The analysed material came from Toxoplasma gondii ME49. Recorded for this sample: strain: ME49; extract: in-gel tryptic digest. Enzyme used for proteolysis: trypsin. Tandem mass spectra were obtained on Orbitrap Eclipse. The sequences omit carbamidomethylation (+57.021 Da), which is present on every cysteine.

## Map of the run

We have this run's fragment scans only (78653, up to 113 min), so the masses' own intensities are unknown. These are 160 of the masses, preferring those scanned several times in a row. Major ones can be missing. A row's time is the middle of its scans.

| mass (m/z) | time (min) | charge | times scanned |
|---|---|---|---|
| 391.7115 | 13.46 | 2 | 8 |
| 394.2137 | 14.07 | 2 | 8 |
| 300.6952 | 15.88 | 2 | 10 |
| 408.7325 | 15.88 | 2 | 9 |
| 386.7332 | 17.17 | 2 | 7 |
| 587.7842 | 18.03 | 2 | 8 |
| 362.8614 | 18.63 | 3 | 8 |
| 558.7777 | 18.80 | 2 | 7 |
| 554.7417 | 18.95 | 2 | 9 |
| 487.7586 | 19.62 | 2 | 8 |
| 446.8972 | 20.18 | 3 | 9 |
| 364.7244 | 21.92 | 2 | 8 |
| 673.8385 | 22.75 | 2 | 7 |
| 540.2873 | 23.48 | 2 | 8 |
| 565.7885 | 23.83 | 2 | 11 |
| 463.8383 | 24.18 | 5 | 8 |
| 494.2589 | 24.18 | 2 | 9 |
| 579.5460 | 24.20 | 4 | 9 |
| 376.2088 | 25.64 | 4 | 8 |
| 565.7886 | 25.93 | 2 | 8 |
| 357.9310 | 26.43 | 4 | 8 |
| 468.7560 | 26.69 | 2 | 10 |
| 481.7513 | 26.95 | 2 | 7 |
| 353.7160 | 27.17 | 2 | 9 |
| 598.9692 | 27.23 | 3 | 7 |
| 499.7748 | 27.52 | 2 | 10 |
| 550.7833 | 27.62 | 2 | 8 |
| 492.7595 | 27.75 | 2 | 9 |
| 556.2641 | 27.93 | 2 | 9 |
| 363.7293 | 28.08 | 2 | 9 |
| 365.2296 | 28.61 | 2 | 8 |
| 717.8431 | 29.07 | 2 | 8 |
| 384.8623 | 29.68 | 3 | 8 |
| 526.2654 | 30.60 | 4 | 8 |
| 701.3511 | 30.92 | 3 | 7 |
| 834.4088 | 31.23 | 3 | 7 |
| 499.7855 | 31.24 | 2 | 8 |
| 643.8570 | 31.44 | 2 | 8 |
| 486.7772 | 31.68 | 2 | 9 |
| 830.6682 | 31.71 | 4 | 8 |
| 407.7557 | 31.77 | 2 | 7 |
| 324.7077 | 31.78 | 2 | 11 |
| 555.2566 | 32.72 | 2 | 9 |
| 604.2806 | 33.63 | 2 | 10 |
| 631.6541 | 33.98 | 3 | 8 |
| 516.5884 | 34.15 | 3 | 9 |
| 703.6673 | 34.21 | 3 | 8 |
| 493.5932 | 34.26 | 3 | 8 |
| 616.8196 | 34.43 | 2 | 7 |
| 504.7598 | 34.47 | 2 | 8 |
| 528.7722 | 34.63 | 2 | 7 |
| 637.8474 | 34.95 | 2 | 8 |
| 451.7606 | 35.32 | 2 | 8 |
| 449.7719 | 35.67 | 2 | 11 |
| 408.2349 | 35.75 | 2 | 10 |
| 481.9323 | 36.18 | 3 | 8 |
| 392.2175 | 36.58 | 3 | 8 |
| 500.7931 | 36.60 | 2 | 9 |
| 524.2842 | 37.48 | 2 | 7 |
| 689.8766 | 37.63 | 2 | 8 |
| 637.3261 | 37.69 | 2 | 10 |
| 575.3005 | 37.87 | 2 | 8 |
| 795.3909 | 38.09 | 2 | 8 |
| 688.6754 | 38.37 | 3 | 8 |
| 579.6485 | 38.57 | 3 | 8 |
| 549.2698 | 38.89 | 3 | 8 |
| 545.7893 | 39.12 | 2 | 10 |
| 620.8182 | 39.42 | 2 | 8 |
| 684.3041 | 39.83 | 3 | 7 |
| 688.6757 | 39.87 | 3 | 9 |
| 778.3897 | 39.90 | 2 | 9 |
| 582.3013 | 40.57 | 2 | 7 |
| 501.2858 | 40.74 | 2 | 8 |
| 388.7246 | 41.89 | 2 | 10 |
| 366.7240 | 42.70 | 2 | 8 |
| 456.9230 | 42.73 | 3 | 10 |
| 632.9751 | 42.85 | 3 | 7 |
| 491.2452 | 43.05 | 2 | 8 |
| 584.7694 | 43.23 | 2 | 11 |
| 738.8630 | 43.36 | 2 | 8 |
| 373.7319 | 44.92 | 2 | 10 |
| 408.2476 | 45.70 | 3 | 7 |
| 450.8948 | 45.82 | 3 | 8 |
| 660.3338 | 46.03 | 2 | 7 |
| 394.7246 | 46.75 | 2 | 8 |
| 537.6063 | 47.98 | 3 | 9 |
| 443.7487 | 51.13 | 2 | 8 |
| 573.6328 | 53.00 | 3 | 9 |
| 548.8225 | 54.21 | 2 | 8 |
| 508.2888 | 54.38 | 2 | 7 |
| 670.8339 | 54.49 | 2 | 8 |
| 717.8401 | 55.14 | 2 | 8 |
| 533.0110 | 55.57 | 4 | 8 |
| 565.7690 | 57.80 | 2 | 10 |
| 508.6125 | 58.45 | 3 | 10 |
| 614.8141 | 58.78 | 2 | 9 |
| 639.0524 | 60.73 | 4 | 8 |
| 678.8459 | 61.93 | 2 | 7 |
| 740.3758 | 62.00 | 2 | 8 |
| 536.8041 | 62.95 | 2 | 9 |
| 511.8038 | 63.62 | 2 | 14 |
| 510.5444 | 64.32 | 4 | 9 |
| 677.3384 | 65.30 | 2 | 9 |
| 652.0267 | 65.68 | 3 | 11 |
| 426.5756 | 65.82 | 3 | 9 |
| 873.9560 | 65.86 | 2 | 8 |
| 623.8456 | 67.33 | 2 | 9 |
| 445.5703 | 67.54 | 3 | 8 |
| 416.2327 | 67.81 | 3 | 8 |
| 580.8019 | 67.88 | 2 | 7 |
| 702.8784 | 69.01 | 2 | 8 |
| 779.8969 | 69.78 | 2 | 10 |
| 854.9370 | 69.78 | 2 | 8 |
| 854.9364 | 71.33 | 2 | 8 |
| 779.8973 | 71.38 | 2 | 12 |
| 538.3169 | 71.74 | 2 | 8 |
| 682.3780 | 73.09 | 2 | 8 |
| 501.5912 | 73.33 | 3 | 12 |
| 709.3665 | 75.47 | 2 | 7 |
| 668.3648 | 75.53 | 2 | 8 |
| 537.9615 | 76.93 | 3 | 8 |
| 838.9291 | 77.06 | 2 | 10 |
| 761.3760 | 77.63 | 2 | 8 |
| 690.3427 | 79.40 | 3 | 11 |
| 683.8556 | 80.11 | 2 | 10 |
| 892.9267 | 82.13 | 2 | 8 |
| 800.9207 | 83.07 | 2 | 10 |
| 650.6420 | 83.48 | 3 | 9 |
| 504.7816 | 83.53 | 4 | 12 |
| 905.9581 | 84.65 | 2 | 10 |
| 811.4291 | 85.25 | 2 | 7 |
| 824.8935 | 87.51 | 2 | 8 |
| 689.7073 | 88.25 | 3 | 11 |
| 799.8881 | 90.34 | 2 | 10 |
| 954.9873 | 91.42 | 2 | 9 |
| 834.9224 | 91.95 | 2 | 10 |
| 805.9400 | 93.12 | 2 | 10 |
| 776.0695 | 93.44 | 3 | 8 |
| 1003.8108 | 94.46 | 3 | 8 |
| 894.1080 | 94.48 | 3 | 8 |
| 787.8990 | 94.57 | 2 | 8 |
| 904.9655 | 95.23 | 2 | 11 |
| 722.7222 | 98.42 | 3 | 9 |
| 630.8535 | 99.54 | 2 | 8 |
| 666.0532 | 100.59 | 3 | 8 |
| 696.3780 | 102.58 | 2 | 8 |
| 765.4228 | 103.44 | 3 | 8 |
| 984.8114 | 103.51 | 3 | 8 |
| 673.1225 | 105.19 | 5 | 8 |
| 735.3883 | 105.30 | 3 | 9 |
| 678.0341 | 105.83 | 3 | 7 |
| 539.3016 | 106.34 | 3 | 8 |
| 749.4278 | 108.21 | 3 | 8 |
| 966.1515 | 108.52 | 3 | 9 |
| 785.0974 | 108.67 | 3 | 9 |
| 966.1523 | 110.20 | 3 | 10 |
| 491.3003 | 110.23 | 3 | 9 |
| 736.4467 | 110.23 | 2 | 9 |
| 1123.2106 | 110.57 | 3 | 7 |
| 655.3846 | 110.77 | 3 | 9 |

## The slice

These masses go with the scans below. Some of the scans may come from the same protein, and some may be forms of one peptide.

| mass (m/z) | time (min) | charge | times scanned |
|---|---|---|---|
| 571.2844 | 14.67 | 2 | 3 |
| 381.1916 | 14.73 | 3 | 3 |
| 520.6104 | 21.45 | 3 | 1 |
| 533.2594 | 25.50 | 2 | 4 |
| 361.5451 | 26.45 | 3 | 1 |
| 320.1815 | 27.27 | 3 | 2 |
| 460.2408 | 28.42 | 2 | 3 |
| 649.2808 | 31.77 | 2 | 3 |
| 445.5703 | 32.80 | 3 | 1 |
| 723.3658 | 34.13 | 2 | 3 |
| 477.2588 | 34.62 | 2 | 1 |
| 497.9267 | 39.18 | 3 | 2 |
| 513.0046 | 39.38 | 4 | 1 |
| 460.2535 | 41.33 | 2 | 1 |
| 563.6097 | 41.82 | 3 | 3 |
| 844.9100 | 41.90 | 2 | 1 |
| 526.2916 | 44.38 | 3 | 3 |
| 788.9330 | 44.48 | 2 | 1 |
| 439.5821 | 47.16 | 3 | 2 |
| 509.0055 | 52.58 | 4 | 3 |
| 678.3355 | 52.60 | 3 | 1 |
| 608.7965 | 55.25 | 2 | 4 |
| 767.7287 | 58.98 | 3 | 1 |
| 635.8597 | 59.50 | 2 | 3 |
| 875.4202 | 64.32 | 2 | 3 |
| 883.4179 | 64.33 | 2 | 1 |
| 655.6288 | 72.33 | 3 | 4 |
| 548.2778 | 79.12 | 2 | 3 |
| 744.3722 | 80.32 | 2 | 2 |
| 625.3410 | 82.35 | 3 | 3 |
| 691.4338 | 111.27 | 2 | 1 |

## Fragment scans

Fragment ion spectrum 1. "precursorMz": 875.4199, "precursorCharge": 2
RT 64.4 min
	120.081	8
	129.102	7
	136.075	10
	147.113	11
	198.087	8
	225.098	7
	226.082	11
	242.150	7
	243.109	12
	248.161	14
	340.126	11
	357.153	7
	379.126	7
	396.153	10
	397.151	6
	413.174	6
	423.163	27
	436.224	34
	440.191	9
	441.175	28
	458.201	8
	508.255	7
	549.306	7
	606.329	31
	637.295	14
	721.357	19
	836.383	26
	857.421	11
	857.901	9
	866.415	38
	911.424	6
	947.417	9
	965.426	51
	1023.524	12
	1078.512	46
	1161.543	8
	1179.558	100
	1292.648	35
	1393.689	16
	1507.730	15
Fragment assignments:
- y1, 147.113
- y2, 248.161
- y4, 436.224
- y5, 549.306
- y6, 606.329
- y7, 721.357
- y8, 836.383
- y9, 965.426
- y10, 1078.512
- y11, 1179.558
- y12, 1292.648
- y13, 1393.689
- y14, 1507.730
- b2, 243.109
- b3, 357.153
- b4, 458.201
- y1-H2O, 129.102
- y9-H2O, 947.417
- y11-H2O, 1161.543
- b2-H2O, 225.098
- b2-NH3, 226.082
- b3-NH3, 340.126
- b4-H2O, 440.191
- b4-NH3, 441.175
- parent-H2O(2+), 866.415
Hits:
  QNNTLTIEDDGIGMTK (confidence 99%)
From: Heat shock protein HSP90 (HSP90, A0A125YVB7)

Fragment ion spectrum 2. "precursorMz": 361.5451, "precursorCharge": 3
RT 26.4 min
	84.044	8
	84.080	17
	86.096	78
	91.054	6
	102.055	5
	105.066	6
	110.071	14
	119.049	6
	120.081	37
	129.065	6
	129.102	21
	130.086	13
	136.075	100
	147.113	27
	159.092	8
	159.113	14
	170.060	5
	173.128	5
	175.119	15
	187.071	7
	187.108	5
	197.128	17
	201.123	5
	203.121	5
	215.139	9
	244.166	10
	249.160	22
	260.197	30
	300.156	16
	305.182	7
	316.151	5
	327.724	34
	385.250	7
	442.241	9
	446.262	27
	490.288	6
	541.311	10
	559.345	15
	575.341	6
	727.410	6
Fragment assignments:
- y1, 147.113
- y3, 305.182
- y4, 442.241
- y5, 541.311
- y7, 727.410
- y1-H2O, 129.102
- y1-NH3, 130.086
- a1, 102.055
- a2, 215.139
- immonium E-H2O, 84.044
- immonium K-NH3, 84.080
- immonium L/I, 86.096
- immonium H, 110.071
Hits:
  EIISVVHGTK (confidence 99%)
From: Seryl-tRNA synthetase (SerRS2) (TGME49_271760, S8G9T8)

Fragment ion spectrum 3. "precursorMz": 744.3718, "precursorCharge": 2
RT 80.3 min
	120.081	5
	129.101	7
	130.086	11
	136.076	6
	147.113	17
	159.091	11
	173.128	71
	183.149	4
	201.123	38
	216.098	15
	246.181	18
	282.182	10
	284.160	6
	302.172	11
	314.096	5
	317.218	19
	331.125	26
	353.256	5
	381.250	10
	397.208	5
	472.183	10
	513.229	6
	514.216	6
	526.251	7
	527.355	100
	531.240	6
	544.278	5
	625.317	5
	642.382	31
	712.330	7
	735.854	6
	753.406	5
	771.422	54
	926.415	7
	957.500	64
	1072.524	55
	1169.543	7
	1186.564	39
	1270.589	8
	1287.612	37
Fragment assignments:
- y1, 147.113
- y2, 246.181
- y3, 317.218
- y5, 527.355
- y6, 642.382
- y7, 771.422
- y8, 957.500
- y9, 1072.524
- y10, 1186.564
- y11, 1287.612
- b2, 201.123
- b3, 302.172
- b5, 531.240
- y1-H2O, 129.101
- y1-NH3, 130.086
- y7-H2O, 753.406
- y10-NH3, 1169.543
- y11-NH3, 1270.589
- b3-H2O, 284.160
- b5-H2O, 513.229
- b5-NH3, 514.216
- a2, 173.128
- parent-NH3(2+), 735.854
- int. TN, 216.098
- int. PLA, 282.182
- int. TND, 331.125
- int. PLAV, 381.250
- int. DPLA, 397.208
- immonium W, 159.091
Hits:
  SLTNDWEDPLAVK (confidence 99%)
From: Heat shock protein HSP90 (HSP90, A0A125YVB7)

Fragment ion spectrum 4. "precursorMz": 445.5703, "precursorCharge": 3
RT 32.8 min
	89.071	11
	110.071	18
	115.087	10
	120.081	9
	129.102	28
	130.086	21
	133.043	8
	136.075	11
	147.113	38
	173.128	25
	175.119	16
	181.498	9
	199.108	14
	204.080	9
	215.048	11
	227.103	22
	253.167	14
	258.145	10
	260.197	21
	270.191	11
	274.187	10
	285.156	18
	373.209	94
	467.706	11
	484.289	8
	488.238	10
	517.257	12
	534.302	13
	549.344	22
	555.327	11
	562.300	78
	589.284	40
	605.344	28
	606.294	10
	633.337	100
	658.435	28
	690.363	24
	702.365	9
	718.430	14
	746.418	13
Fragment assignments:
- y1, 147.113
- y3, 373.209
- y4, 488.238
- y5, 589.284
- y6, 702.365
- b2, 270.191
- b4, 562.300
- b5, 633.337
- b6, 746.418
- y1-H2O, 129.102
- y1-NH3, 130.086
- y2-H2O, 258.145
- b2-NH3, 253.167
- a4, 534.302
- a5, 605.344
- a6, 718.430
- int. PE-CO, 199.108
- int. PE, 227.103
- immonium Y, 136.075
Hits:
  IRYEAITDPEK (confidence 99%)
From: Heat shock protein HSP90 (HSP90, A0A125YVB7)

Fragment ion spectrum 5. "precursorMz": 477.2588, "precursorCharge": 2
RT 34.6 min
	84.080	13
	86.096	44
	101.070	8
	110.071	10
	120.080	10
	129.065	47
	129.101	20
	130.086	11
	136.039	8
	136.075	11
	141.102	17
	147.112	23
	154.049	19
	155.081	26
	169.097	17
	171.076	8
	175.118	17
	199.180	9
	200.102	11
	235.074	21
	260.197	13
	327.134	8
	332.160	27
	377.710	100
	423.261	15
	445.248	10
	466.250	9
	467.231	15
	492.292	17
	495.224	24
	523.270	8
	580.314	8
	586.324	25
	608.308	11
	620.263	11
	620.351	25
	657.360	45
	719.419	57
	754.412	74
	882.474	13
Fragment assignments:
- y1, 147.112
- y2, 260.197
- y3, 423.261
- y4, 586.324
- y5, 657.360
- y6, 754.412
- y6(2+), 377.710
- y8, 882.474
- b2, 129.065
- b3, 200.102
- y1-H2O, 129.101
- y1-NH3, 130.086
- a2, 101.070
- int. AP-CO, 141.102
- int. AP, 169.097
- int. YY, 327.134
- int. PAY, 332.160
- int. PAYY, 495.224
- int. PAYYL, 608.308
- immonium K-NH3, 84.080
- immonium L/I, 86.096
- immonium Y, 136.075
Hits:
  AGAPAYYLK (confidence 99%)
From: Seryl-tRNA synthetase (SerRS2) (TGME49_271760, S8G9T8)

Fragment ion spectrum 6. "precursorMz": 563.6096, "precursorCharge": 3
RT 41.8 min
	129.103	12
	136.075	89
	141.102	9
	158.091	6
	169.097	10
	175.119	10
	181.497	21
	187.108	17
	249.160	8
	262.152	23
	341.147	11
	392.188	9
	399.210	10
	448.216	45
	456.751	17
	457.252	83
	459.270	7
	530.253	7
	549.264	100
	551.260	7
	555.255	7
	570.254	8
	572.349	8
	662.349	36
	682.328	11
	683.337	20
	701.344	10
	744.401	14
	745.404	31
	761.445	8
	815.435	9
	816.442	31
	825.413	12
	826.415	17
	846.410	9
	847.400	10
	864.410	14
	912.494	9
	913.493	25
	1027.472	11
Fragment assignments:
- y1, 175.119
- y2, 262.152
- y4, 448.216
- y5, 549.264
- y6, 662.349
- y7, 825.413
- b6, 701.344
- b7, 864.410
- b8, 1027.472
- y1-NH3, 158.091
- b5-H2O, 570.254
- b6-H2O, 683.337
- b7-H2O, 846.410
- immonium Y, 136.075
Hits:
  ESQKDIYYITGESR (confidence 99%)
From: Heat shock protein HSP90 (HSP90, A0A125YVB7)
Likely interfering peptide: DVPAGDIGVGAR, charge 2, m/z 563.80; its peaks: y5 459.270, y6 572.349, y8 744.401, y9 815.435, y10 912.494

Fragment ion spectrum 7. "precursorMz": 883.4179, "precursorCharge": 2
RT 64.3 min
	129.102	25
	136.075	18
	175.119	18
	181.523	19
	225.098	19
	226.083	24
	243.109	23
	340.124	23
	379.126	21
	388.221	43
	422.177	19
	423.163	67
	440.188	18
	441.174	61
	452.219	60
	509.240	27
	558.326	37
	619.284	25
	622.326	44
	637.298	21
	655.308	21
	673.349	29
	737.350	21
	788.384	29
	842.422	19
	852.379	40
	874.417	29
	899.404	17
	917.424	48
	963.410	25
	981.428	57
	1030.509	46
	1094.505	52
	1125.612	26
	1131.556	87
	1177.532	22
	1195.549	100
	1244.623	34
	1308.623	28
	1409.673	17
Relative to scan 1, the neutral mass is about 16.00 Da heavier. Recurring here: scan 1's b2. Shifted by that mass: that scan's y4 to 452.219, y6 to 622.326, y7 to 737.350, y8 to 852.379, y9 to 981.428.
Fragment assignments:
- y4, 452.219
- y6, 622.326
- y7, 737.350
- y8, 852.379
- y9, 981.428
- y10, 1094.505
- y11, 1195.549
- y12, 1308.623
- y13, 1409.673
- b2, 243.109
- y1-H2O, 129.102
- y4-CH4SO, 388.221
- y6-CH4SO, 558.326
- y7-CH4SO, 673.349
- y8-CH4SO, 788.384
- y9-CH4SO, 917.424
- y9-H2O, 963.410
- y10-CH4SO, 1030.509
- y11-CH4SO, 1131.556
- y11-H2O, 1177.532
- b2-H2O, 225.098
- b2-NH3, 226.083
- b3-NH3, 340.124
- b4-H2O, 440.188
- b4-NH3, 441.174
- b6-NH3, 655.308
- parent-H2O(2+), 874.417
Hits:
  QNNTLTIEDDGIGM[Oxidation]TK (confidence 99%)
From: Heat shock protein HSP90 (HSP90, A0A125YVB7)

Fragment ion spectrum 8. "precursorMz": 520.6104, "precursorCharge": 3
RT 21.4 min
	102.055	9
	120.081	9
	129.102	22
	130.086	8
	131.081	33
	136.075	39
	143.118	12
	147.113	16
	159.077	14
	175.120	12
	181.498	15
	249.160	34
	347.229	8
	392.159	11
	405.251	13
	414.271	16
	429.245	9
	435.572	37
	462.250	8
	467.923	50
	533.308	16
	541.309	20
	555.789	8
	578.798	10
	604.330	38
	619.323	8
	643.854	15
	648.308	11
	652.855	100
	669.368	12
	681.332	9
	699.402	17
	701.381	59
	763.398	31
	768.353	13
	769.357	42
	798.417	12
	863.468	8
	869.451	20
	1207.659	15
Fragment assignments:
- y1, 147.113
- y3, 347.229
- y5, 541.309
- y6, 669.368
- y7, 798.417
- y8, 869.451
- y11, 1207.659
- y11(2+), 604.330
- y12(2+), 652.855
- y12(3+), 435.572
- y13(2+), 701.381
- y13(3+), 467.923
- b2, 159.077
- y1-H2O, 129.102
- y1-NH3, 130.086
- y12-H2O(2+), 643.854
- a2, 131.081
- int. PPPL, 405.251
- int. PPPLQ, 533.308
- immonium E, 102.055
Hits:
  SAPPPLQAEQGHTVK (confidence 99%)
From: Seryl-tRNA synthetase (SerRS2) (TGME49_271760, S8G9T8)

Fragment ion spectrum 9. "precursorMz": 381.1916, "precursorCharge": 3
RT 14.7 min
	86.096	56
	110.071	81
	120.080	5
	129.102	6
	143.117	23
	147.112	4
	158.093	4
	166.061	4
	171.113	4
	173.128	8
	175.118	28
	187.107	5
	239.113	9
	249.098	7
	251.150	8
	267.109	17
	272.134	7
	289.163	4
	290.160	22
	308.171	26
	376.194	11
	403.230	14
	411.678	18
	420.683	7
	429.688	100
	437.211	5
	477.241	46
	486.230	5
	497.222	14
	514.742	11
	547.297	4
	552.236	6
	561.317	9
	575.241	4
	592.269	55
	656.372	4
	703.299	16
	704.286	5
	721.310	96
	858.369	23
Fragment assignments:
- y1, 175.118
- y2, 289.163
- y3, 376.194
- y4, 477.241
- y5, 592.269
- y6, 721.310
- y7, 858.369
- y7(2+), 429.688
- y8(2+), 486.230
- y9(2+), 514.742
- b2, 171.113
- y1-NH3, 158.093
- y2-NH3, 272.134
- y5-NH3, 575.241
- y6-H2O, 703.299
- y6-NH3, 704.286
- y7-H2O(2+), 420.683
- a2, 143.117
- int. HE-CO, 239.113
- int. HE-H2O, 249.098
- int. IH, 251.150
- int. HE, 267.109
- int. GIH, 308.171
- int. GIHE, 437.211
- immonium L/I, 86.096
- immonium H, 110.071
Hits:
  LGIHEDTSNR (confidence 99%)
From: Heat shock protein HSP90 (HSP90, A0A125YVB7)

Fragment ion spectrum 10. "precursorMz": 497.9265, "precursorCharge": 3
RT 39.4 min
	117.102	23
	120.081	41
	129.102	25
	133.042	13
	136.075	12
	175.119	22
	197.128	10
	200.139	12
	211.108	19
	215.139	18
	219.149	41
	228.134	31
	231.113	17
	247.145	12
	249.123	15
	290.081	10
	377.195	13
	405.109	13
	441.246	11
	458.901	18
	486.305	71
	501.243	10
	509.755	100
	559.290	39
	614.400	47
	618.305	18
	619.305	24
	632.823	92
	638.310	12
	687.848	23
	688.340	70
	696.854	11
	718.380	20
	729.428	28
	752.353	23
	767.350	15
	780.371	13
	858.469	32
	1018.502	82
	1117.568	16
Fragment assignments:
- y1, 175.119
- y4, 486.305
- y5, 614.400
- y6, 729.428
- y7, 858.469
- y8, 1018.502
- y8(2+), 509.755
- y9, 1117.568
- y9(2+), 559.290
- y10(2+), 632.823
- y11(2+), 696.854
- b2, 228.134
- y8-NH3(2+), 501.243
- y11-H2O(2+), 687.848
- y11-NH3(2+), 688.340
- b2-NH3, 211.108
- a2, 200.139
- int. LT-H2O, 197.128
- int. LT, 215.139
- int. FV-CO, 219.149
- int. FV, 247.145
- int. CE, 290.081
- int. CED, 405.109
- immonium F, 120.081
- immonium C(cam), 133.042
Hits:
  VQFVCEDKPLTR (confidence 99%)
From: Seryl-tRNA synthetase (SerRS2) (TGME49_271760, S8G9T8)

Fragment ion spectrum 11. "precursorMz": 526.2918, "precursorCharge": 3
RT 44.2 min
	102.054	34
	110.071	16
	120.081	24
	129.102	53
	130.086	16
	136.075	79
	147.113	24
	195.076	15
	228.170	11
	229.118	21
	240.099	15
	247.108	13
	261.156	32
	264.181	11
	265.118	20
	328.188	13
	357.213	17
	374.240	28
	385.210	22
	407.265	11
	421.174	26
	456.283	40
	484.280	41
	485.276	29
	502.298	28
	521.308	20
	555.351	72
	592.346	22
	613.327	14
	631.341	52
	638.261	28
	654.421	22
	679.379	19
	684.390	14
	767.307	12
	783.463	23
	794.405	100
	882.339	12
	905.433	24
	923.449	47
Fragment assignments:
- y1, 147.113
- y2, 261.156
- y3, 374.240
- y4, 502.298
- y5, 631.341
- y6, 794.405
- y7, 923.449
- b2, 228.170
- b3, 357.213
- b4, 456.283
- b5, 555.351
- b6, 654.421
- b7, 783.463
- y1-H2O, 129.102
- y1-NH3, 130.086
- y4-NH3, 485.276
- y5-H2O, 613.327
- y7-H2O, 905.433
- int. EV, 229.118
- int. EVV, 328.188
- int. YEQ, 421.174
- immonium E, 102.054
- immonium Y, 136.075
Hits:
  VKEVVVEYEQLNK (confidence 99%)
From: Heat shock protein HSP90 (HSP90, A0A125YVB7)

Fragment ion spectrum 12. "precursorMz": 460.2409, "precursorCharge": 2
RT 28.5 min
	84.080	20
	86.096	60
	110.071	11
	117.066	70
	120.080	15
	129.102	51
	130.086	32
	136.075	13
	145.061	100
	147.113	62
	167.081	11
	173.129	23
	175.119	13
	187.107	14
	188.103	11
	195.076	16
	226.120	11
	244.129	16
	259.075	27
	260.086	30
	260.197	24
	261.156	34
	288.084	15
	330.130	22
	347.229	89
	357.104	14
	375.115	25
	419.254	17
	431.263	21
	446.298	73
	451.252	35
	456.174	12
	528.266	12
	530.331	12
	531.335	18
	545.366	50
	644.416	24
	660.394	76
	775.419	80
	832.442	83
Fragment assignments:
- y1, 147.113
- y2, 260.197
- y3, 347.229
- y4, 446.298
- y5, 545.366
- y6, 660.394
- y7, 775.419
- y8, 832.442
- b2, 145.061
- b3, 260.086
- b4, 375.115
- y1-H2O, 129.102
- y1-NH3, 130.086
- b4-H2O, 357.104
- b5-H2O, 456.174
- a2, 117.066
- int. VS, 187.107
- int. GDD, 288.084
- int. DDV, 330.130
- immonium K-NH3, 84.080
- immonium L/I, 86.096
Hits:
  SGDDVVSLK (confidence 99%)
From: Heat shock protein HSP90 (HSP90, A0A125YVB7)

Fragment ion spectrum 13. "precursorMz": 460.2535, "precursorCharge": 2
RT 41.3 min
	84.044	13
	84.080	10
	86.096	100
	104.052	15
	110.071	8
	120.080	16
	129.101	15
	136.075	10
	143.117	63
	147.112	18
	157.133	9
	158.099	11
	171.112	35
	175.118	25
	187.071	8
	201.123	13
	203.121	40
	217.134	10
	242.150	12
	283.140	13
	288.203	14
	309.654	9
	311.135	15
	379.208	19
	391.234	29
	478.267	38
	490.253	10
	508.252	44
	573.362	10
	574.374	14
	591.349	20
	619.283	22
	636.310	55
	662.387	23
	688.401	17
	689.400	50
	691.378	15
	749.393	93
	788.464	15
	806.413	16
Fragment assignments:
- y1, 147.112
- y3, 391.234
- y4, 478.267
- y5, 591.349
- y6, 662.387
- b2, 187.071
- y1-H2O, 129.101
- b4-H2O, 311.135
- immonium E-H2O, 84.044
- immonium K-NH3, 84.080
- immonium L/I, 86.096
- immonium F, 120.080
Hits:
  EGAALSPFK (confidence 90%)
From: Seryl-tRNA synthetase (SerRS2) (TGME49_271760, S8G9T8)

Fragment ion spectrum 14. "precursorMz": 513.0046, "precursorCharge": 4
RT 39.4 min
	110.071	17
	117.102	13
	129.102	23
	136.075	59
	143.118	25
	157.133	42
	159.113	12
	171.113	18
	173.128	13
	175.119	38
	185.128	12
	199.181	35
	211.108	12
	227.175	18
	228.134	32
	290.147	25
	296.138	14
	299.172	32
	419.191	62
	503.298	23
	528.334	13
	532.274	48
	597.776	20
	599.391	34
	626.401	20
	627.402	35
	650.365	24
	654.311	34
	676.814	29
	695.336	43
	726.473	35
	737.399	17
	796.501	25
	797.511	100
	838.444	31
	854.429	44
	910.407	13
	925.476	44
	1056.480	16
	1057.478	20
Fragment assignments:
- y1, 175.119
- y2, 290.147
- y3, 419.191
- y4, 532.274
- y5, 695.336
- b2, 227.175
- a2, 199.181
- immonium H, 110.071
- immonium Y, 136.075
Hits:
  IILHM[Oxidation]KEDQTEYLEDR (confidence 90%)
From: Heat shock protein HSP90 (HSP90, A0A125YVB7)
Likely interfering peptide: VSTSFSGALR, charge 2, m/z 512.77; its peaks: y5 503.298, y6 650.365, y7 737.399, y8 838.444, y9 925.476

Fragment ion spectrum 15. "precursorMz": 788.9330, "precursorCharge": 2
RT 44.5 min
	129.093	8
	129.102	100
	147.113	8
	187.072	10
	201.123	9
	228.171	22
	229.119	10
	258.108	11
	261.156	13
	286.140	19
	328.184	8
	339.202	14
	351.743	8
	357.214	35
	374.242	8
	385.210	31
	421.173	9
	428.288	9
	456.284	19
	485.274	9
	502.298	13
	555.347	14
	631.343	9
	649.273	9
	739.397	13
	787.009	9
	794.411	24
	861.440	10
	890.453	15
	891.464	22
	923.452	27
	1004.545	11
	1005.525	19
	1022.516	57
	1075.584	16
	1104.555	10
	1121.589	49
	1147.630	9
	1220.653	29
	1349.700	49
The same neutral mass as scan 11, in a different charge state and at about the same time. Recurring here: that scan's b5, y1, y2, y3, y4, y5, y6 and y7.
Fragment assignments:
- y1, 147.113
- y2, 261.156
- y3, 374.242
- y4, 502.298
- y5, 631.343
- y6, 794.411
- y7, 923.452
- y8, 1022.516
- y9, 1121.589
- y10, 1220.653
- y11, 1349.700
- y12(2+), 739.397
- b2, 228.171
- b3, 357.214
- b4, 456.284
- b5, 555.347
- b9, 1075.584
- y1-H2O, 129.102
- y4-NH3, 485.274
- y9-NH3, 1104.555
- b3-H2O, 339.202
- a4, 428.288
- int. EV-CO, 201.123
- int. EV, 229.119
- int. EQ, 258.108
- int. YEQ, 421.173
Hits:
  VKEVVVEYEQLNK (confidence 99%)
From: Heat shock protein HSP90 (HSP90, A0A125YVB7)

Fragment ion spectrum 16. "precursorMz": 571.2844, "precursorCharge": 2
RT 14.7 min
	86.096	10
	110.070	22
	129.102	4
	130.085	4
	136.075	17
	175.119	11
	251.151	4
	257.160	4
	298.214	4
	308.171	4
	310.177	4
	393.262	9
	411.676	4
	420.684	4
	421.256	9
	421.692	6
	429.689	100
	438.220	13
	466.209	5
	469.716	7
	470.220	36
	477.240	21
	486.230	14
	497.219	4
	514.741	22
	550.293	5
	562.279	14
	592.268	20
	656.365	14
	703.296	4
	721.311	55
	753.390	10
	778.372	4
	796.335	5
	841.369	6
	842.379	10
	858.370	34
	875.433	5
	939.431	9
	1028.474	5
The same neutral mass as scan 9, in a different charge state and at about the same time. Shared peaks include scan 9's y1, y4, y5, y6, y7, y7(2+), y8(2+) and y9(2+).
Fragment assignments:
- y1, 175.119
- y4, 477.240
- y5, 592.268
- y6, 721.311
- y7, 858.370
- y7(2+), 429.689
- y8(2+), 486.230
- y9, 1028.474
- y9(2+), 514.741
- b4, 421.256
- b5, 550.293
- y6-H2O, 703.296
- y7-H2O(2+), 420.684
- a4, 393.262
- parent-H2O(2+), 562.279
- int. IH, 251.151
- int. GIH, 308.171
- immonium L/I, 86.096
- immonium H, 110.070
Hits:
  LGIHEDTSNR (confidence 99%)
From: Heat shock protein HSP90 (HSP90, A0A125YVB7)

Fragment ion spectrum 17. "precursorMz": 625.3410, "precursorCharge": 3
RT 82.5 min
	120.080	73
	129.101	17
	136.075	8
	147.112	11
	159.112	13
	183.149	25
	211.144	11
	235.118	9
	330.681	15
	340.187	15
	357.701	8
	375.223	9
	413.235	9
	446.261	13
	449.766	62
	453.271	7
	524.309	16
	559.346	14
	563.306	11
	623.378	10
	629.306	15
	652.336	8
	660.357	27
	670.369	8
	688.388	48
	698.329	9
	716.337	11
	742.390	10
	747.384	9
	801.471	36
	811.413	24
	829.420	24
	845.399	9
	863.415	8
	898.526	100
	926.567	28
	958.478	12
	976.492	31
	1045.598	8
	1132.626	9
Fragment assignments:
- y1, 147.112
- y3, 375.223
- y4, 446.261
- y5, 559.346
- y6, 688.388
- y7, 801.471
- y8, 898.526
- y8(2+), 449.766
- y9, 1045.598
- y10, 1132.626
- b5, 629.306
- b6, 742.390
- b7, 829.420
- b8, 976.492
- y1-H2O, 129.101
- b7-H2O, 811.413
- b8-H2O, 958.478
- int. PI-CO, 183.149
- int. PI, 211.144
- int. PIE, 340.187
- int. PIEL, 453.271
- int. PIELA, 524.309
- int. PIELAV, 623.378
- immonium F, 120.080
Hits:
  KHSEFISFPIELAVEK (confidence 99%)
From: Heat shock protein HSP90 (HSP90, A0A125YVB7)

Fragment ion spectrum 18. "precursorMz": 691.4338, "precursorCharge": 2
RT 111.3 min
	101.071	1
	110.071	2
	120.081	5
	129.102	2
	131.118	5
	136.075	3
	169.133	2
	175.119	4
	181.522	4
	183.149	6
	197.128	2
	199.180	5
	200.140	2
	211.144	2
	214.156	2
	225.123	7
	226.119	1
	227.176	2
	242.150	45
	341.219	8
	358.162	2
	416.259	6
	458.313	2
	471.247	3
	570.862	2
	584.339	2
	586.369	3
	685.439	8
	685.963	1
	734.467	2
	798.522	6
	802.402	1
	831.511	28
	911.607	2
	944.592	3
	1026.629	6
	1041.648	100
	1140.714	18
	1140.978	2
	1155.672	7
Fragment assignments:
- y1, 175.119
- y7, 831.511
- y7(2+), 416.259
- y8, 944.592
- y9, 1041.648
- y10, 1140.714
- y10(2+), 570.862
- b2, 242.150
- b3, 341.219
- b2-NH3, 225.123
- a2, 214.156
- int. VP-CO, 169.133
- int. PI-CO, 183.149
- int. VP, 197.128
- int. PI, 211.144
- immonium Q, 101.071
- immonium F, 120.081
Hits:
  LQVPIPSVLLFR (confidence 99%)
From: Seryl-tRNA synthetase (SerRS2) (TGME49_271760, S8G9T8)
Likely interfering peptide: LLEDLIVQGLLR, charge 2, m/z 691.43; its peaks: b2 227.176, b4 471.247, y5 586.369, y6 685.439, y7 798.522, y8 911.607, y9 1026.629, y10 1155.672

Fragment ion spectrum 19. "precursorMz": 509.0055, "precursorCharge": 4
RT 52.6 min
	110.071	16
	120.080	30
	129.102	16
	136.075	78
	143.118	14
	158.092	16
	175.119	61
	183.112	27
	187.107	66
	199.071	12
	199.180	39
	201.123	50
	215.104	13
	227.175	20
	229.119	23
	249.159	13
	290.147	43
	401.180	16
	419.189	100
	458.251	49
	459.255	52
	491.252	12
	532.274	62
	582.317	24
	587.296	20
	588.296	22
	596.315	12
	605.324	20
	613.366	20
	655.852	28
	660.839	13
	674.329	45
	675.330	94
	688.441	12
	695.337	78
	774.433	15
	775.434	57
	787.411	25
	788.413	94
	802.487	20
Relative to scan 14, this peptide measures about 16.00 Da lighter. Shared peaks include that scan's b2, y1, y2, y3, y4 and y5.
Fragment assignments:
- y1, 175.119
- y2, 290.147
- y3, 419.189
- y4, 532.274
- y5, 695.337
- b2, 227.175
- b10(2+), 605.324
- y1-NH3, 158.092
- y3-H2O, 401.180
- b10-H2O(2+), 596.315
- b11-H2O(2+), 660.839
- a2, 199.180
- immonium H, 110.071
- immonium Y, 136.075
Hits:
  IILHMKEDQTEYLEDR (confidence 90%)
From: Heat shock protein HSP90 (HSP90, A0A125YVB7)

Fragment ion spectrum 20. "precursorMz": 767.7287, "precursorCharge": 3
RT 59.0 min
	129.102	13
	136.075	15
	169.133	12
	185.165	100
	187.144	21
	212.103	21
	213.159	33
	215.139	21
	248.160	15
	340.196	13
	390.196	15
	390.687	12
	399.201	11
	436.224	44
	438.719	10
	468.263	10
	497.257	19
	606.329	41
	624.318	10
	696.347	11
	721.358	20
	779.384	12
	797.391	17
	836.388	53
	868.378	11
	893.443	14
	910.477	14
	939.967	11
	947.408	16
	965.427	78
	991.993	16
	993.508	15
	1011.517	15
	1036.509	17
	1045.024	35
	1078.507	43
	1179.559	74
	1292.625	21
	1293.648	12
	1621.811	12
Against scan 1, this peptide measures about 551.34 Da heavier. Recurring here: that scan's y4, y6, y7, y8, y9, y10, y11 and y12.
Fragment assignments:
- y2, 248.160
- y4, 436.224
- y6, 606.329
- y7, 721.358
- y8, 836.388
- y9, 965.427
- y10, 1078.507
- y11, 1179.559
- y12, 1292.625
- y19(2+), 1045.024
- b2, 213.159
- y1-H2O, 129.102
- y9-H2O, 947.408
- y19-NH3(2+), 1036.509
- a2, 185.165
- int. TL-CO, 187.144
- int. PN, 212.103
- int. TL, 215.139
- int. PNK, 340.196
- int. PNKQNN, 696.347
Hits:
  IVPNKQNNTLTIEDDGIGMTK (confidence 99%)
From: Heat shock protein HSP90 (HSP90, A0A125YVB7)

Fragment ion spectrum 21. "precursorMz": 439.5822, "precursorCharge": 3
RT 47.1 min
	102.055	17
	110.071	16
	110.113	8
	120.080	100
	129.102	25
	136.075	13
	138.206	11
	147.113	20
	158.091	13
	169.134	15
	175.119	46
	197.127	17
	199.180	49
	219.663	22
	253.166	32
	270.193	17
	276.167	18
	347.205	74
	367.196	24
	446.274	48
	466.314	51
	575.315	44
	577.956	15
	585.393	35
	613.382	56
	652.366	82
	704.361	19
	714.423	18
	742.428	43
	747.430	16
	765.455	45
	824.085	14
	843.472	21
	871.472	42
Fragment assignments:
- y1, 175.119
- y2, 276.167
- y3, 347.205
- y4, 446.274
- y5, 575.315
- y6, 704.361
- b2, 270.193
- b4, 466.314
- b5, 613.382
- b6, 742.428
- b7, 871.472
- y1-NH3, 158.091
- b2-NH3, 253.166
- a7, 843.472
- int. PV-CO, 169.134
- int. PV, 197.127
- immonium E, 102.055
- immonium F, 120.080
Hits:
  LRPVFEEVATR (confidence 99%)
From: Seryl-tRNA synthetase (SerRS2) (TGME49_271760, S8G9T8)

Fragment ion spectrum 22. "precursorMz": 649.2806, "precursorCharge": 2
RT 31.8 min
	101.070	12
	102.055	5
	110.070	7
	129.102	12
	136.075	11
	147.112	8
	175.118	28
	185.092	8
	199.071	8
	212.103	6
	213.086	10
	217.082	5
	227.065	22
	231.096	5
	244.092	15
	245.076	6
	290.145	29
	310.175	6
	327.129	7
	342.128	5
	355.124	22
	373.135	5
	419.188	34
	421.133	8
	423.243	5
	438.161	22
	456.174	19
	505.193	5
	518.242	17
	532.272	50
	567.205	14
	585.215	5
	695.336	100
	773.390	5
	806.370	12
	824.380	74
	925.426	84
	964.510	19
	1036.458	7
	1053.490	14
Against scan 19, the neutral mass is about 735.45 Da lighter. Recurring here: scan 19's y1, y2, y3, y4 and y5.
Fragment assignments:
- y1, 175.118
- y2, 290.145
- y3, 419.188
- y4, 532.272
- y5, 695.336
- y6, 824.380
- y7, 925.426
- y8, 1053.490
- b2, 245.076
- b3, 373.135
- y6-H2O, 806.370
- y8-NH3, 1036.458
- y8-H2O(2+), 518.242
- b2-H2O, 227.065
- b3-H2O, 355.124
- b4-H2O, 456.174
- b5-H2O, 585.215
- a1, 102.055
- a2, 217.082
- int. TE-H2O, 213.086
- int. TE, 231.096
- int. DQ, 244.092
- immonium Q, 101.070
- immonium Y, 136.075
Hits:
  EDQTEYLEDR (confidence 99%)
From: Heat shock protein HSP90 (HSP90, A0A125YVB7)

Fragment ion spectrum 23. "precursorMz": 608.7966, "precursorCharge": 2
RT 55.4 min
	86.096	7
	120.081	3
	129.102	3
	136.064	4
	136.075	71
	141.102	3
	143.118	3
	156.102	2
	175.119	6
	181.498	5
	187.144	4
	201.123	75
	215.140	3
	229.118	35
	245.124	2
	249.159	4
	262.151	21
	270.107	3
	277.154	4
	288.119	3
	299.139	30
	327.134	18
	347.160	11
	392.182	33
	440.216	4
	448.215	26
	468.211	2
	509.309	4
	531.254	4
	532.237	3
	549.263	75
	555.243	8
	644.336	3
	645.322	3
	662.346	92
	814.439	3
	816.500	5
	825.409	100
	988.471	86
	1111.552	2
Relative to scan 6, the neutral mass is about 472.23 Da lighter. Recurring here: scan 6's y1, y2, y4, y5, y6 and y7. Moved by the same mass: scan 6's b6 to 229.118 (b2 here), b7 to 392.182 (b3 here), b8 to 555.243 (b4 here).
Fragment assignments:
- y1, 175.119
- y2, 262.151
- y4, 448.215
- y5, 549.263
- y6, 662.346
- y7, 825.409
- y8, 988.471
- b2, 229.118
- b3, 392.182
- b4, 555.243
- y2-NH3, 245.124
- y5-H2O, 531.254
- y5-NH3, 532.237
- y6-H2O, 644.336
- y6-NH3, 645.322
- a2, 201.123
- int. IT-CO, 187.144
- int. IT, 215.140
- int. IY-CO, 249.159
- int. TGE-H2O, 270.107
- int. IY, 277.154
- int. TGE, 288.119
- int. YY-CO, 299.139
- int. YY, 327.134
- int. IYY, 440.216
- immonium L/I, 86.096
- immonium Y, 136.075
Hits:
  DIYYITGESR (confidence 99%)
From: Heat shock protein HSP90 (HSP90, A0A125YVB7)

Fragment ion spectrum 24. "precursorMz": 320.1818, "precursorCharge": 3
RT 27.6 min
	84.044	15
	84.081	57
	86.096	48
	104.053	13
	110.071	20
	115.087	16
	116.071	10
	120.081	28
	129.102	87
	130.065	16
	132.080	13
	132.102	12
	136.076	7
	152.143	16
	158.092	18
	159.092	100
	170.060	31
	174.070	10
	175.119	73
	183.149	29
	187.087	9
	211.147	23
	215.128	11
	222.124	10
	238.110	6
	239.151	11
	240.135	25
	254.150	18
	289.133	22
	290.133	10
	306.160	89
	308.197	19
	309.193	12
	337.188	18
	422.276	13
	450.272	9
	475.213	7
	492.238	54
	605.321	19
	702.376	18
Fragment assignments:
- y1, 175.119
- y2, 306.160
- y3, 492.238
- y4, 605.321
- y5, 702.376
- y1-NH3, 158.092
- y2-NH3, 289.133
- y3-NH3, 475.213
- y3-NH3(2+), 238.110
- b2-H2O, 239.151
- b2-NH3, 240.135
- b2-H2O(2+), 120.081
- b3-NH3, 337.188
- b4-NH3, 450.272
- immonium Q-NH3, 84.044
- immonium K-NH3, 84.081
- immonium L/I, 86.096
- immonium M, 104.053
- immonium W, 159.092
Hits:
  QKPLWMR (confidence 99%)
From: Heat shock protein HSP90 (HSP90, A0A125YVB7)

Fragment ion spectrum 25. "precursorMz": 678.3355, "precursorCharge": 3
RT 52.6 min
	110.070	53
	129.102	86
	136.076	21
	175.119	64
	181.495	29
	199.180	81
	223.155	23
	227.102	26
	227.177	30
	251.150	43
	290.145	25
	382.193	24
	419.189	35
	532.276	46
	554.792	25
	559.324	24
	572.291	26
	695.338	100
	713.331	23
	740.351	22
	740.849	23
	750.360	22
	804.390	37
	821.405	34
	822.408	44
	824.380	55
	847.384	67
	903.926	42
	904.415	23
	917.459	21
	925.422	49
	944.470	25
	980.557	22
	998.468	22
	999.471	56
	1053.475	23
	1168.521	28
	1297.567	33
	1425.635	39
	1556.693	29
The same neutral mass as scan 19, in a different charge state and at about the same time. Recurring here: that scan's b2, y1, y2, y3, y4 and y5.
Fragment assignments:
- y1, 175.119
- y2, 290.145
- y3, 419.189
- y4, 532.276
- y5, 695.338
- y6, 824.380
- y7, 925.422
- y8, 1053.475
- y9, 1168.521
- y10, 1297.567
- y11, 1425.635
- y11(2+), 713.331
- y12, 1556.693
- y13(2+), 847.384
- y14(2+), 903.926
- b2, 227.177
- b9(2+), 554.792
- a2, 199.180
- int. LH-CO, 223.155
- int. LH, 251.150
- int. LHM, 382.193
- immonium H, 110.070
- immonium Y, 136.076
Hits:
  IILHMKEDQTEYLEDR (confidence 90%)
From: Heat shock protein HSP90 (HSP90, A0A125YVB7)

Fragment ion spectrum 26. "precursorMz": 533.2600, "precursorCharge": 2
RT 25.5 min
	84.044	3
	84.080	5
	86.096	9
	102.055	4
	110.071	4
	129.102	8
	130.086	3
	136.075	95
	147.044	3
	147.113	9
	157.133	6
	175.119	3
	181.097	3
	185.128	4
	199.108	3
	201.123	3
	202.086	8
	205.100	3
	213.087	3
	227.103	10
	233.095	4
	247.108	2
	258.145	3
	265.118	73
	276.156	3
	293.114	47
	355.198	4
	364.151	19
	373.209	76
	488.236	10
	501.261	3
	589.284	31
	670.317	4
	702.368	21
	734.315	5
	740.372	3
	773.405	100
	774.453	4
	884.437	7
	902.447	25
Against scan 4, the neutral mass is about 269.18 Da lighter. The peaks in common include that scan's y1, y3, y4, y5 and y6. Shifted by that mass: scan 4's b4 to 293.114 (b2 here), b5 to 364.151 (b3 here).
Fragment assignments:
- y1, 147.113
- y2, 276.156
- y3, 373.209
- y4, 488.236
- y5, 589.284
- y6, 702.368
- y7, 773.405
- y8, 902.447
- b2, 293.114
- b3, 364.151
- y1-H2O, 129.102
- y1-NH3, 130.086
- y2-H2O, 258.145
- y3-H2O, 355.198
- y8-H2O, 884.437
- a2, 265.118
- int. AI-CO, 157.133
- int. AI, 185.128
- int. PE-CO, 199.108
- int. DP, 213.087
- int. PE, 227.103
- immonium E-H2O, 84.044
- immonium K-NH3, 84.080
- immonium L/I, 86.096
- immonium E, 102.055
- immonium Y, 136.075
Hits:
  YEAITDPEK (confidence 99%)
From: Heat shock protein HSP90 (HSP90, A0A125YVB7)

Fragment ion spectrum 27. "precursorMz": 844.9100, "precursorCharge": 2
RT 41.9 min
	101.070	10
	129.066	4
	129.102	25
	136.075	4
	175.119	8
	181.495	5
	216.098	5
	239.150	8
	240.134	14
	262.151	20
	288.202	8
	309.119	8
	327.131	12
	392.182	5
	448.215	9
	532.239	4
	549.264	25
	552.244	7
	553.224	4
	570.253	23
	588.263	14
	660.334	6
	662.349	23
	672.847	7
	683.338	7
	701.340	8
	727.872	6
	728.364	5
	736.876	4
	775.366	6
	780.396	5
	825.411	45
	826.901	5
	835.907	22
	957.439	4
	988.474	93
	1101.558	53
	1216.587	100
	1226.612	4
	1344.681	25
The same neutral mass as scan 6, in a different charge state and at about the same time. Shared peaks include that scan's b6, y1, y2, y4, y5, y6 and y7.
Fragment assignments:
- y1, 175.119
- y2, 262.151
- y4, 448.215
- y5, 549.264
- y6, 662.349
- y7, 825.411
- y8, 988.474
- y9, 1101.558
- y10, 1216.587
- y11, 1344.681
- y11(2+), 672.847
- y12(2+), 736.876
- y13(2+), 780.396
- b5, 588.263
- b6, 701.340
- y5-NH3, 532.239
- y12-H2O(2+), 727.872
- y12-NH3(2+), 728.364
- b3-H2O, 327.131
- b5-H2O, 570.253
- b6-H2O, 683.338
- parent-H2O(2+), 835.907
- int. SQ, 216.098
- int. DIY, 392.182
- immonium Q, 101.070
- immonium Y, 136.075
Hits:
  ESQKDIYYITGESR (confidence 99%)
From: Heat shock protein HSP90 (HSP90, A0A125YVB7)

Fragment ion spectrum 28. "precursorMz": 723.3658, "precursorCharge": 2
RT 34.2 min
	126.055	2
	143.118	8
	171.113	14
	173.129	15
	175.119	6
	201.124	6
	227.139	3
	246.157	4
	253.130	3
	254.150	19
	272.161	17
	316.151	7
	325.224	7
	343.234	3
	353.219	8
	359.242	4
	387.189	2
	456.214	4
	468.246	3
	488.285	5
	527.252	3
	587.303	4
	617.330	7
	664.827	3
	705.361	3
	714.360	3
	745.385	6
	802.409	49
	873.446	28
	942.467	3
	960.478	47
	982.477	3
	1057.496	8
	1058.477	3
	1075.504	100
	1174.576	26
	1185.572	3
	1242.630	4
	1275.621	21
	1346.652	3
Fragment assignments:
- y1, 175.119
- y2, 246.157
- y3, 359.242
- y4, 488.285
- y5, 617.330
- y6, 745.385
- y7, 802.409
- y8, 873.446
- y9, 960.478
- y10, 1075.504
- y11, 1174.576
- y12, 1275.621
- y13, 1346.652
- b2, 171.113
- b3, 272.161
- y9-H2O, 942.467
- y10-H2O, 1057.496
- y10-NH3, 1058.477
- y13-H2O(2+), 664.827
- b3-H2O, 254.150
- b4-H2O, 353.219
- b5-H2O, 468.246
- a2, 143.118
- parent-H2O(2+), 714.360
- int. TV-CO, 173.129
- int. TV, 201.124
- int. TVD, 316.151
- int. ATVD, 387.189
Hits:
  VATVDSAGQEELAR (confidence 99%)
From: Seryl-tRNA synthetase (SerRS2) (TGME49_271760, S8G9T8)

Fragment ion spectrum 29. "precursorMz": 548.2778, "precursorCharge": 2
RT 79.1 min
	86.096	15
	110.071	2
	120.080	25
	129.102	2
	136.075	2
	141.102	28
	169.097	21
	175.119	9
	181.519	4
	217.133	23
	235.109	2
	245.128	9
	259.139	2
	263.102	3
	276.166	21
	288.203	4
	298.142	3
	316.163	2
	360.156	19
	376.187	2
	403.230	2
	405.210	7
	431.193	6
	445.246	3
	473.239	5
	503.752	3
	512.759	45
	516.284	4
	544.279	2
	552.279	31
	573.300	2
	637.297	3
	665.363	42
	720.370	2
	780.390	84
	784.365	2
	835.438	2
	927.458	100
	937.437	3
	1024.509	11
Fragment assignments:
- y1, 175.119
- y2, 276.166
- y3, 405.210
- y4, 552.279
- y5, 665.363
- y6, 780.390
- y7, 927.458
- y8, 1024.509
- y8(2+), 512.759
- b2, 169.097
- b3, 316.163
- b4, 431.193
- b5, 544.279
- y2-NH3, 259.139
- y8-H2O(2+), 503.752
- a2, 141.102
- a5, 516.284
- int. PF-CO, 217.133
- int. FD-CO, 235.109
- int. PF, 245.128
- int. FD, 263.102
- int. PFD, 360.156
- int. FDL, 376.187
- int. PFDL, 473.239
- immonium L/I, 86.096
- immonium F, 120.080
Hits:
  APFDLFETR (confidence 99%)
From: Heat shock protein HSP90 (HSP90, A0A125YVB7)

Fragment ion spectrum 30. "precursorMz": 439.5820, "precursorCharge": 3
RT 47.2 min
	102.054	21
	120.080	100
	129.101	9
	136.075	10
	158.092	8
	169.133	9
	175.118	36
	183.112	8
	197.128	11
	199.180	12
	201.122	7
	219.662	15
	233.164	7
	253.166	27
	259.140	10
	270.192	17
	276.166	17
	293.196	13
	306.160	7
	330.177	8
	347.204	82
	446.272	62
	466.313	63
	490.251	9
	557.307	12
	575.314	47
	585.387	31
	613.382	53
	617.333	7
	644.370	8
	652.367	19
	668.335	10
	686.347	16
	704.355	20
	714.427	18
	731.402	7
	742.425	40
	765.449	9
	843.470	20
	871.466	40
The same precursor as scan 21 and at about the same time. Shared peaks include scan 21's b6, b7, y1, y2, y3, y4, y5 and y6.
Fragment assignments:
- y1, 175.118
- y2, 276.166
- y3, 347.204
- y4, 446.272
- y5, 575.314
- y6, 704.355
- b2, 270.192
- b4, 466.313
- b5, 613.382
- b6, 742.425
- b7, 871.466
- y1-NH3, 158.092
- y2-NH3, 259.140
- y3-NH3, 330.177
- y5-H2O, 557.307
- y6-H2O, 686.347
- b2-NH3, 253.166
- a5, 585.387
- a6, 714.427
- a7, 843.470
- int. PV-CO, 169.133
- int. PV, 197.128
- immonium E, 102.054
- immonium F, 120.080
Hits:
  LRPVFEEVATR (confidence 99%)
From: Seryl-tRNA synthetase (SerRS2) (TGME49_271760, S8G9T8)

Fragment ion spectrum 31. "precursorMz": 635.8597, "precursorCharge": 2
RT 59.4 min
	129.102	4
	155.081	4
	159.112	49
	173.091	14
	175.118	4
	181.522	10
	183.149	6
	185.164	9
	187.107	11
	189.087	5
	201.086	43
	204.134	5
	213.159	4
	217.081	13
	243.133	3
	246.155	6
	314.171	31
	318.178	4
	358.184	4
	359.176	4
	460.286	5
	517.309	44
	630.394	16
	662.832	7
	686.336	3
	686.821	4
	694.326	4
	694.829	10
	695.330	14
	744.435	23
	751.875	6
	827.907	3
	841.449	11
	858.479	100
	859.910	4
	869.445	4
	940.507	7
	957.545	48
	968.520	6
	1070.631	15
Fragment assignments:
- y1, 175.118
- y2, 246.155
- y4, 460.286
- y5, 517.309
- y6, 630.394
- y7, 744.435
- y8, 858.479
- y9, 957.545
- y10, 1070.631
- b2, 201.086
- b3, 314.171
- y8-NH3, 841.449
- a2, 173.091
- int. LV-CO, 185.164
- int. LV, 213.159
- int. EL, 243.133
Hits:
  AELVNNLGTIAR (confidence 99%)
From: Heat shock protein HSP90 (HSP90, A0A125YVB7)

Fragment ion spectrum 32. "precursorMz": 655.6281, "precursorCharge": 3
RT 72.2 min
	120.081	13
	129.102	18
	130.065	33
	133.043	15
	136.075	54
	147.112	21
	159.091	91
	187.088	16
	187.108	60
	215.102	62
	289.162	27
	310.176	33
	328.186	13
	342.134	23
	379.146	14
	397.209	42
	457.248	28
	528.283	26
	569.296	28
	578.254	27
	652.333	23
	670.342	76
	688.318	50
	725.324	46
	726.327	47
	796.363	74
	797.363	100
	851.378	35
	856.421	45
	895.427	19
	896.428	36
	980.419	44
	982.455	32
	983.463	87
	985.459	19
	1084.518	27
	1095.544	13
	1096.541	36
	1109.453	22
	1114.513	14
Fragment assignments:
- y1, 147.112
- y2, 310.176
- y3, 457.248
- y4, 528.283
- y5, 688.318
- y6, 851.378
- y7, 980.419
- y8, 1109.453
- b5, 569.296
- b6, 670.342
- b7, 856.421
- b8, 985.459
- b9, 1114.513
- y1-H2O, 129.102
- b6-H2O, 652.333
- int. DV-CO, 187.108
- int. DV, 215.102
- int. CAF, 379.146
- immonium F, 120.081
- immonium C(cam), 133.043
- immonium Y, 136.075
- immonium W, 159.091
Hits:
  KPEDVTWEEYCAFYK (confidence 99%)
From: Heat shock protein HSP90 (HSP90, A0A125YVB7)

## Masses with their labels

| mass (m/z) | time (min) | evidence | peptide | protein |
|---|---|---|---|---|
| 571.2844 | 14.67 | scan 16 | LGIHEDTSNR | HSP90 |
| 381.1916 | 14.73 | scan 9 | LGIHEDTSNR | HSP90 |
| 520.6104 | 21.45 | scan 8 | SAPPPLQAEQGHTVK | Seryl-tRNA synthetase (SerRS2) (S8G9T8) |
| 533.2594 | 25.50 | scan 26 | YEAITDPEK | HSP90 |
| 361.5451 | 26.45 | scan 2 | EIISVVHGTK | Seryl-tRNA synthetase (SerRS2) (S8G9T8) |
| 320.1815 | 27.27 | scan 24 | QKPLWMR | HSP90 |
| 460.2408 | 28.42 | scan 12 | SGDDVVSLK | HSP90 |
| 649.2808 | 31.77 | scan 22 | EDQTEYLEDR | HSP90 |
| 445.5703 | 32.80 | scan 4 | IRYEAITDPEK | HSP90 |
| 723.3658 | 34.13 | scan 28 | VATVDSAGQEELAR | Seryl-tRNA synthetase (SerRS2) (S8G9T8) |
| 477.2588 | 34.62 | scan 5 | AGAPAYYLK | Seryl-tRNA synthetase (SerRS2) (S8G9T8) |
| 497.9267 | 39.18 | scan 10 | VQFVCEDKPLTR | Seryl-tRNA synthetase (SerRS2) (S8G9T8) |
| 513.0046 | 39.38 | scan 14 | IILHM[Oxidation]KEDQTEYLEDR | HSP90 |
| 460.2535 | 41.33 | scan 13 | EGAALSPFK | Seryl-tRNA synthetase (SerRS2) (S8G9T8) |
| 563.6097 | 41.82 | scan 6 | ESQKDIYYITGESR | HSP90 |
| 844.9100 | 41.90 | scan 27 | ESQKDIYYITGESR | HSP90 |
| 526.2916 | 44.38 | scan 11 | VKEVVVEYEQLNK | HSP90 |
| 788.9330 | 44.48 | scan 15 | VKEVVVEYEQLNK | HSP90 |
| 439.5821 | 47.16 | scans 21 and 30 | LRPVFEEVATR | Seryl-tRNA synthetase (SerRS2) (S8G9T8) |
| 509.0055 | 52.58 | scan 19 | IILHMKEDQTEYLEDR | HSP90 |
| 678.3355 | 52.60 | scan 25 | IILHMKEDQTEYLEDR | HSP90 |
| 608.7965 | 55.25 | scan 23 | DIYYITGESR | HSP90 |
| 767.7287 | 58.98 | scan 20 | IVPNKQNNTLTIEDDGIGMTK | HSP90 |
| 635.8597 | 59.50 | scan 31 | AELVNNLGTIAR | HSP90 |
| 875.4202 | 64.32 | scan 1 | QNNTLTIEDDGIGMTK | HSP90 |
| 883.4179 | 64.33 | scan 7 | QNNTLTIEDDGIGM[Oxidation]TK | HSP90 |
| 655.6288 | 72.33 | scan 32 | KPEDVTWEEYCAFYK | HSP90 |
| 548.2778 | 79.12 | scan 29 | APFDLFETR | HSP90 |
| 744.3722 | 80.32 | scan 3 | SLTNDWEDPLAVK | HSP90 |
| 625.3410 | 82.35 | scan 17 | KHSEFISFPIELAVEK | HSP90 |
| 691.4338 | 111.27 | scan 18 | LQVPIPSVLLFR | Seryl-tRNA synthetase (SerRS2) (S8G9T8) |

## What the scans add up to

- Scans 1, 3, 4, 6, 7, 9, 11, 12, 14, 15, 16, 17, 19, 20, 22, 23, 24, 25, 26, 27, 29, 31 and 32: 17 peptides of Heat shock protein HSP90 (HSP90, A0A125YVB7). These scans cover residues 46-56, 67-99, 175-190, 198-213, 257-304, 324-332, 424-433, 447-455 and 463-476 of its 708 residues.
- Scans 2, 5, 8, 10, 13, 18, 21, 28 and 30: 8 peptides of Seryl-tRNA synthetase (SerRS2) (TGME49_271760, S8G9T8). These scans cover residues 338-351, 395-403, 427-435, 489-500, 580-589, 623-634, 655-669 and 701-711 of its 853 residues.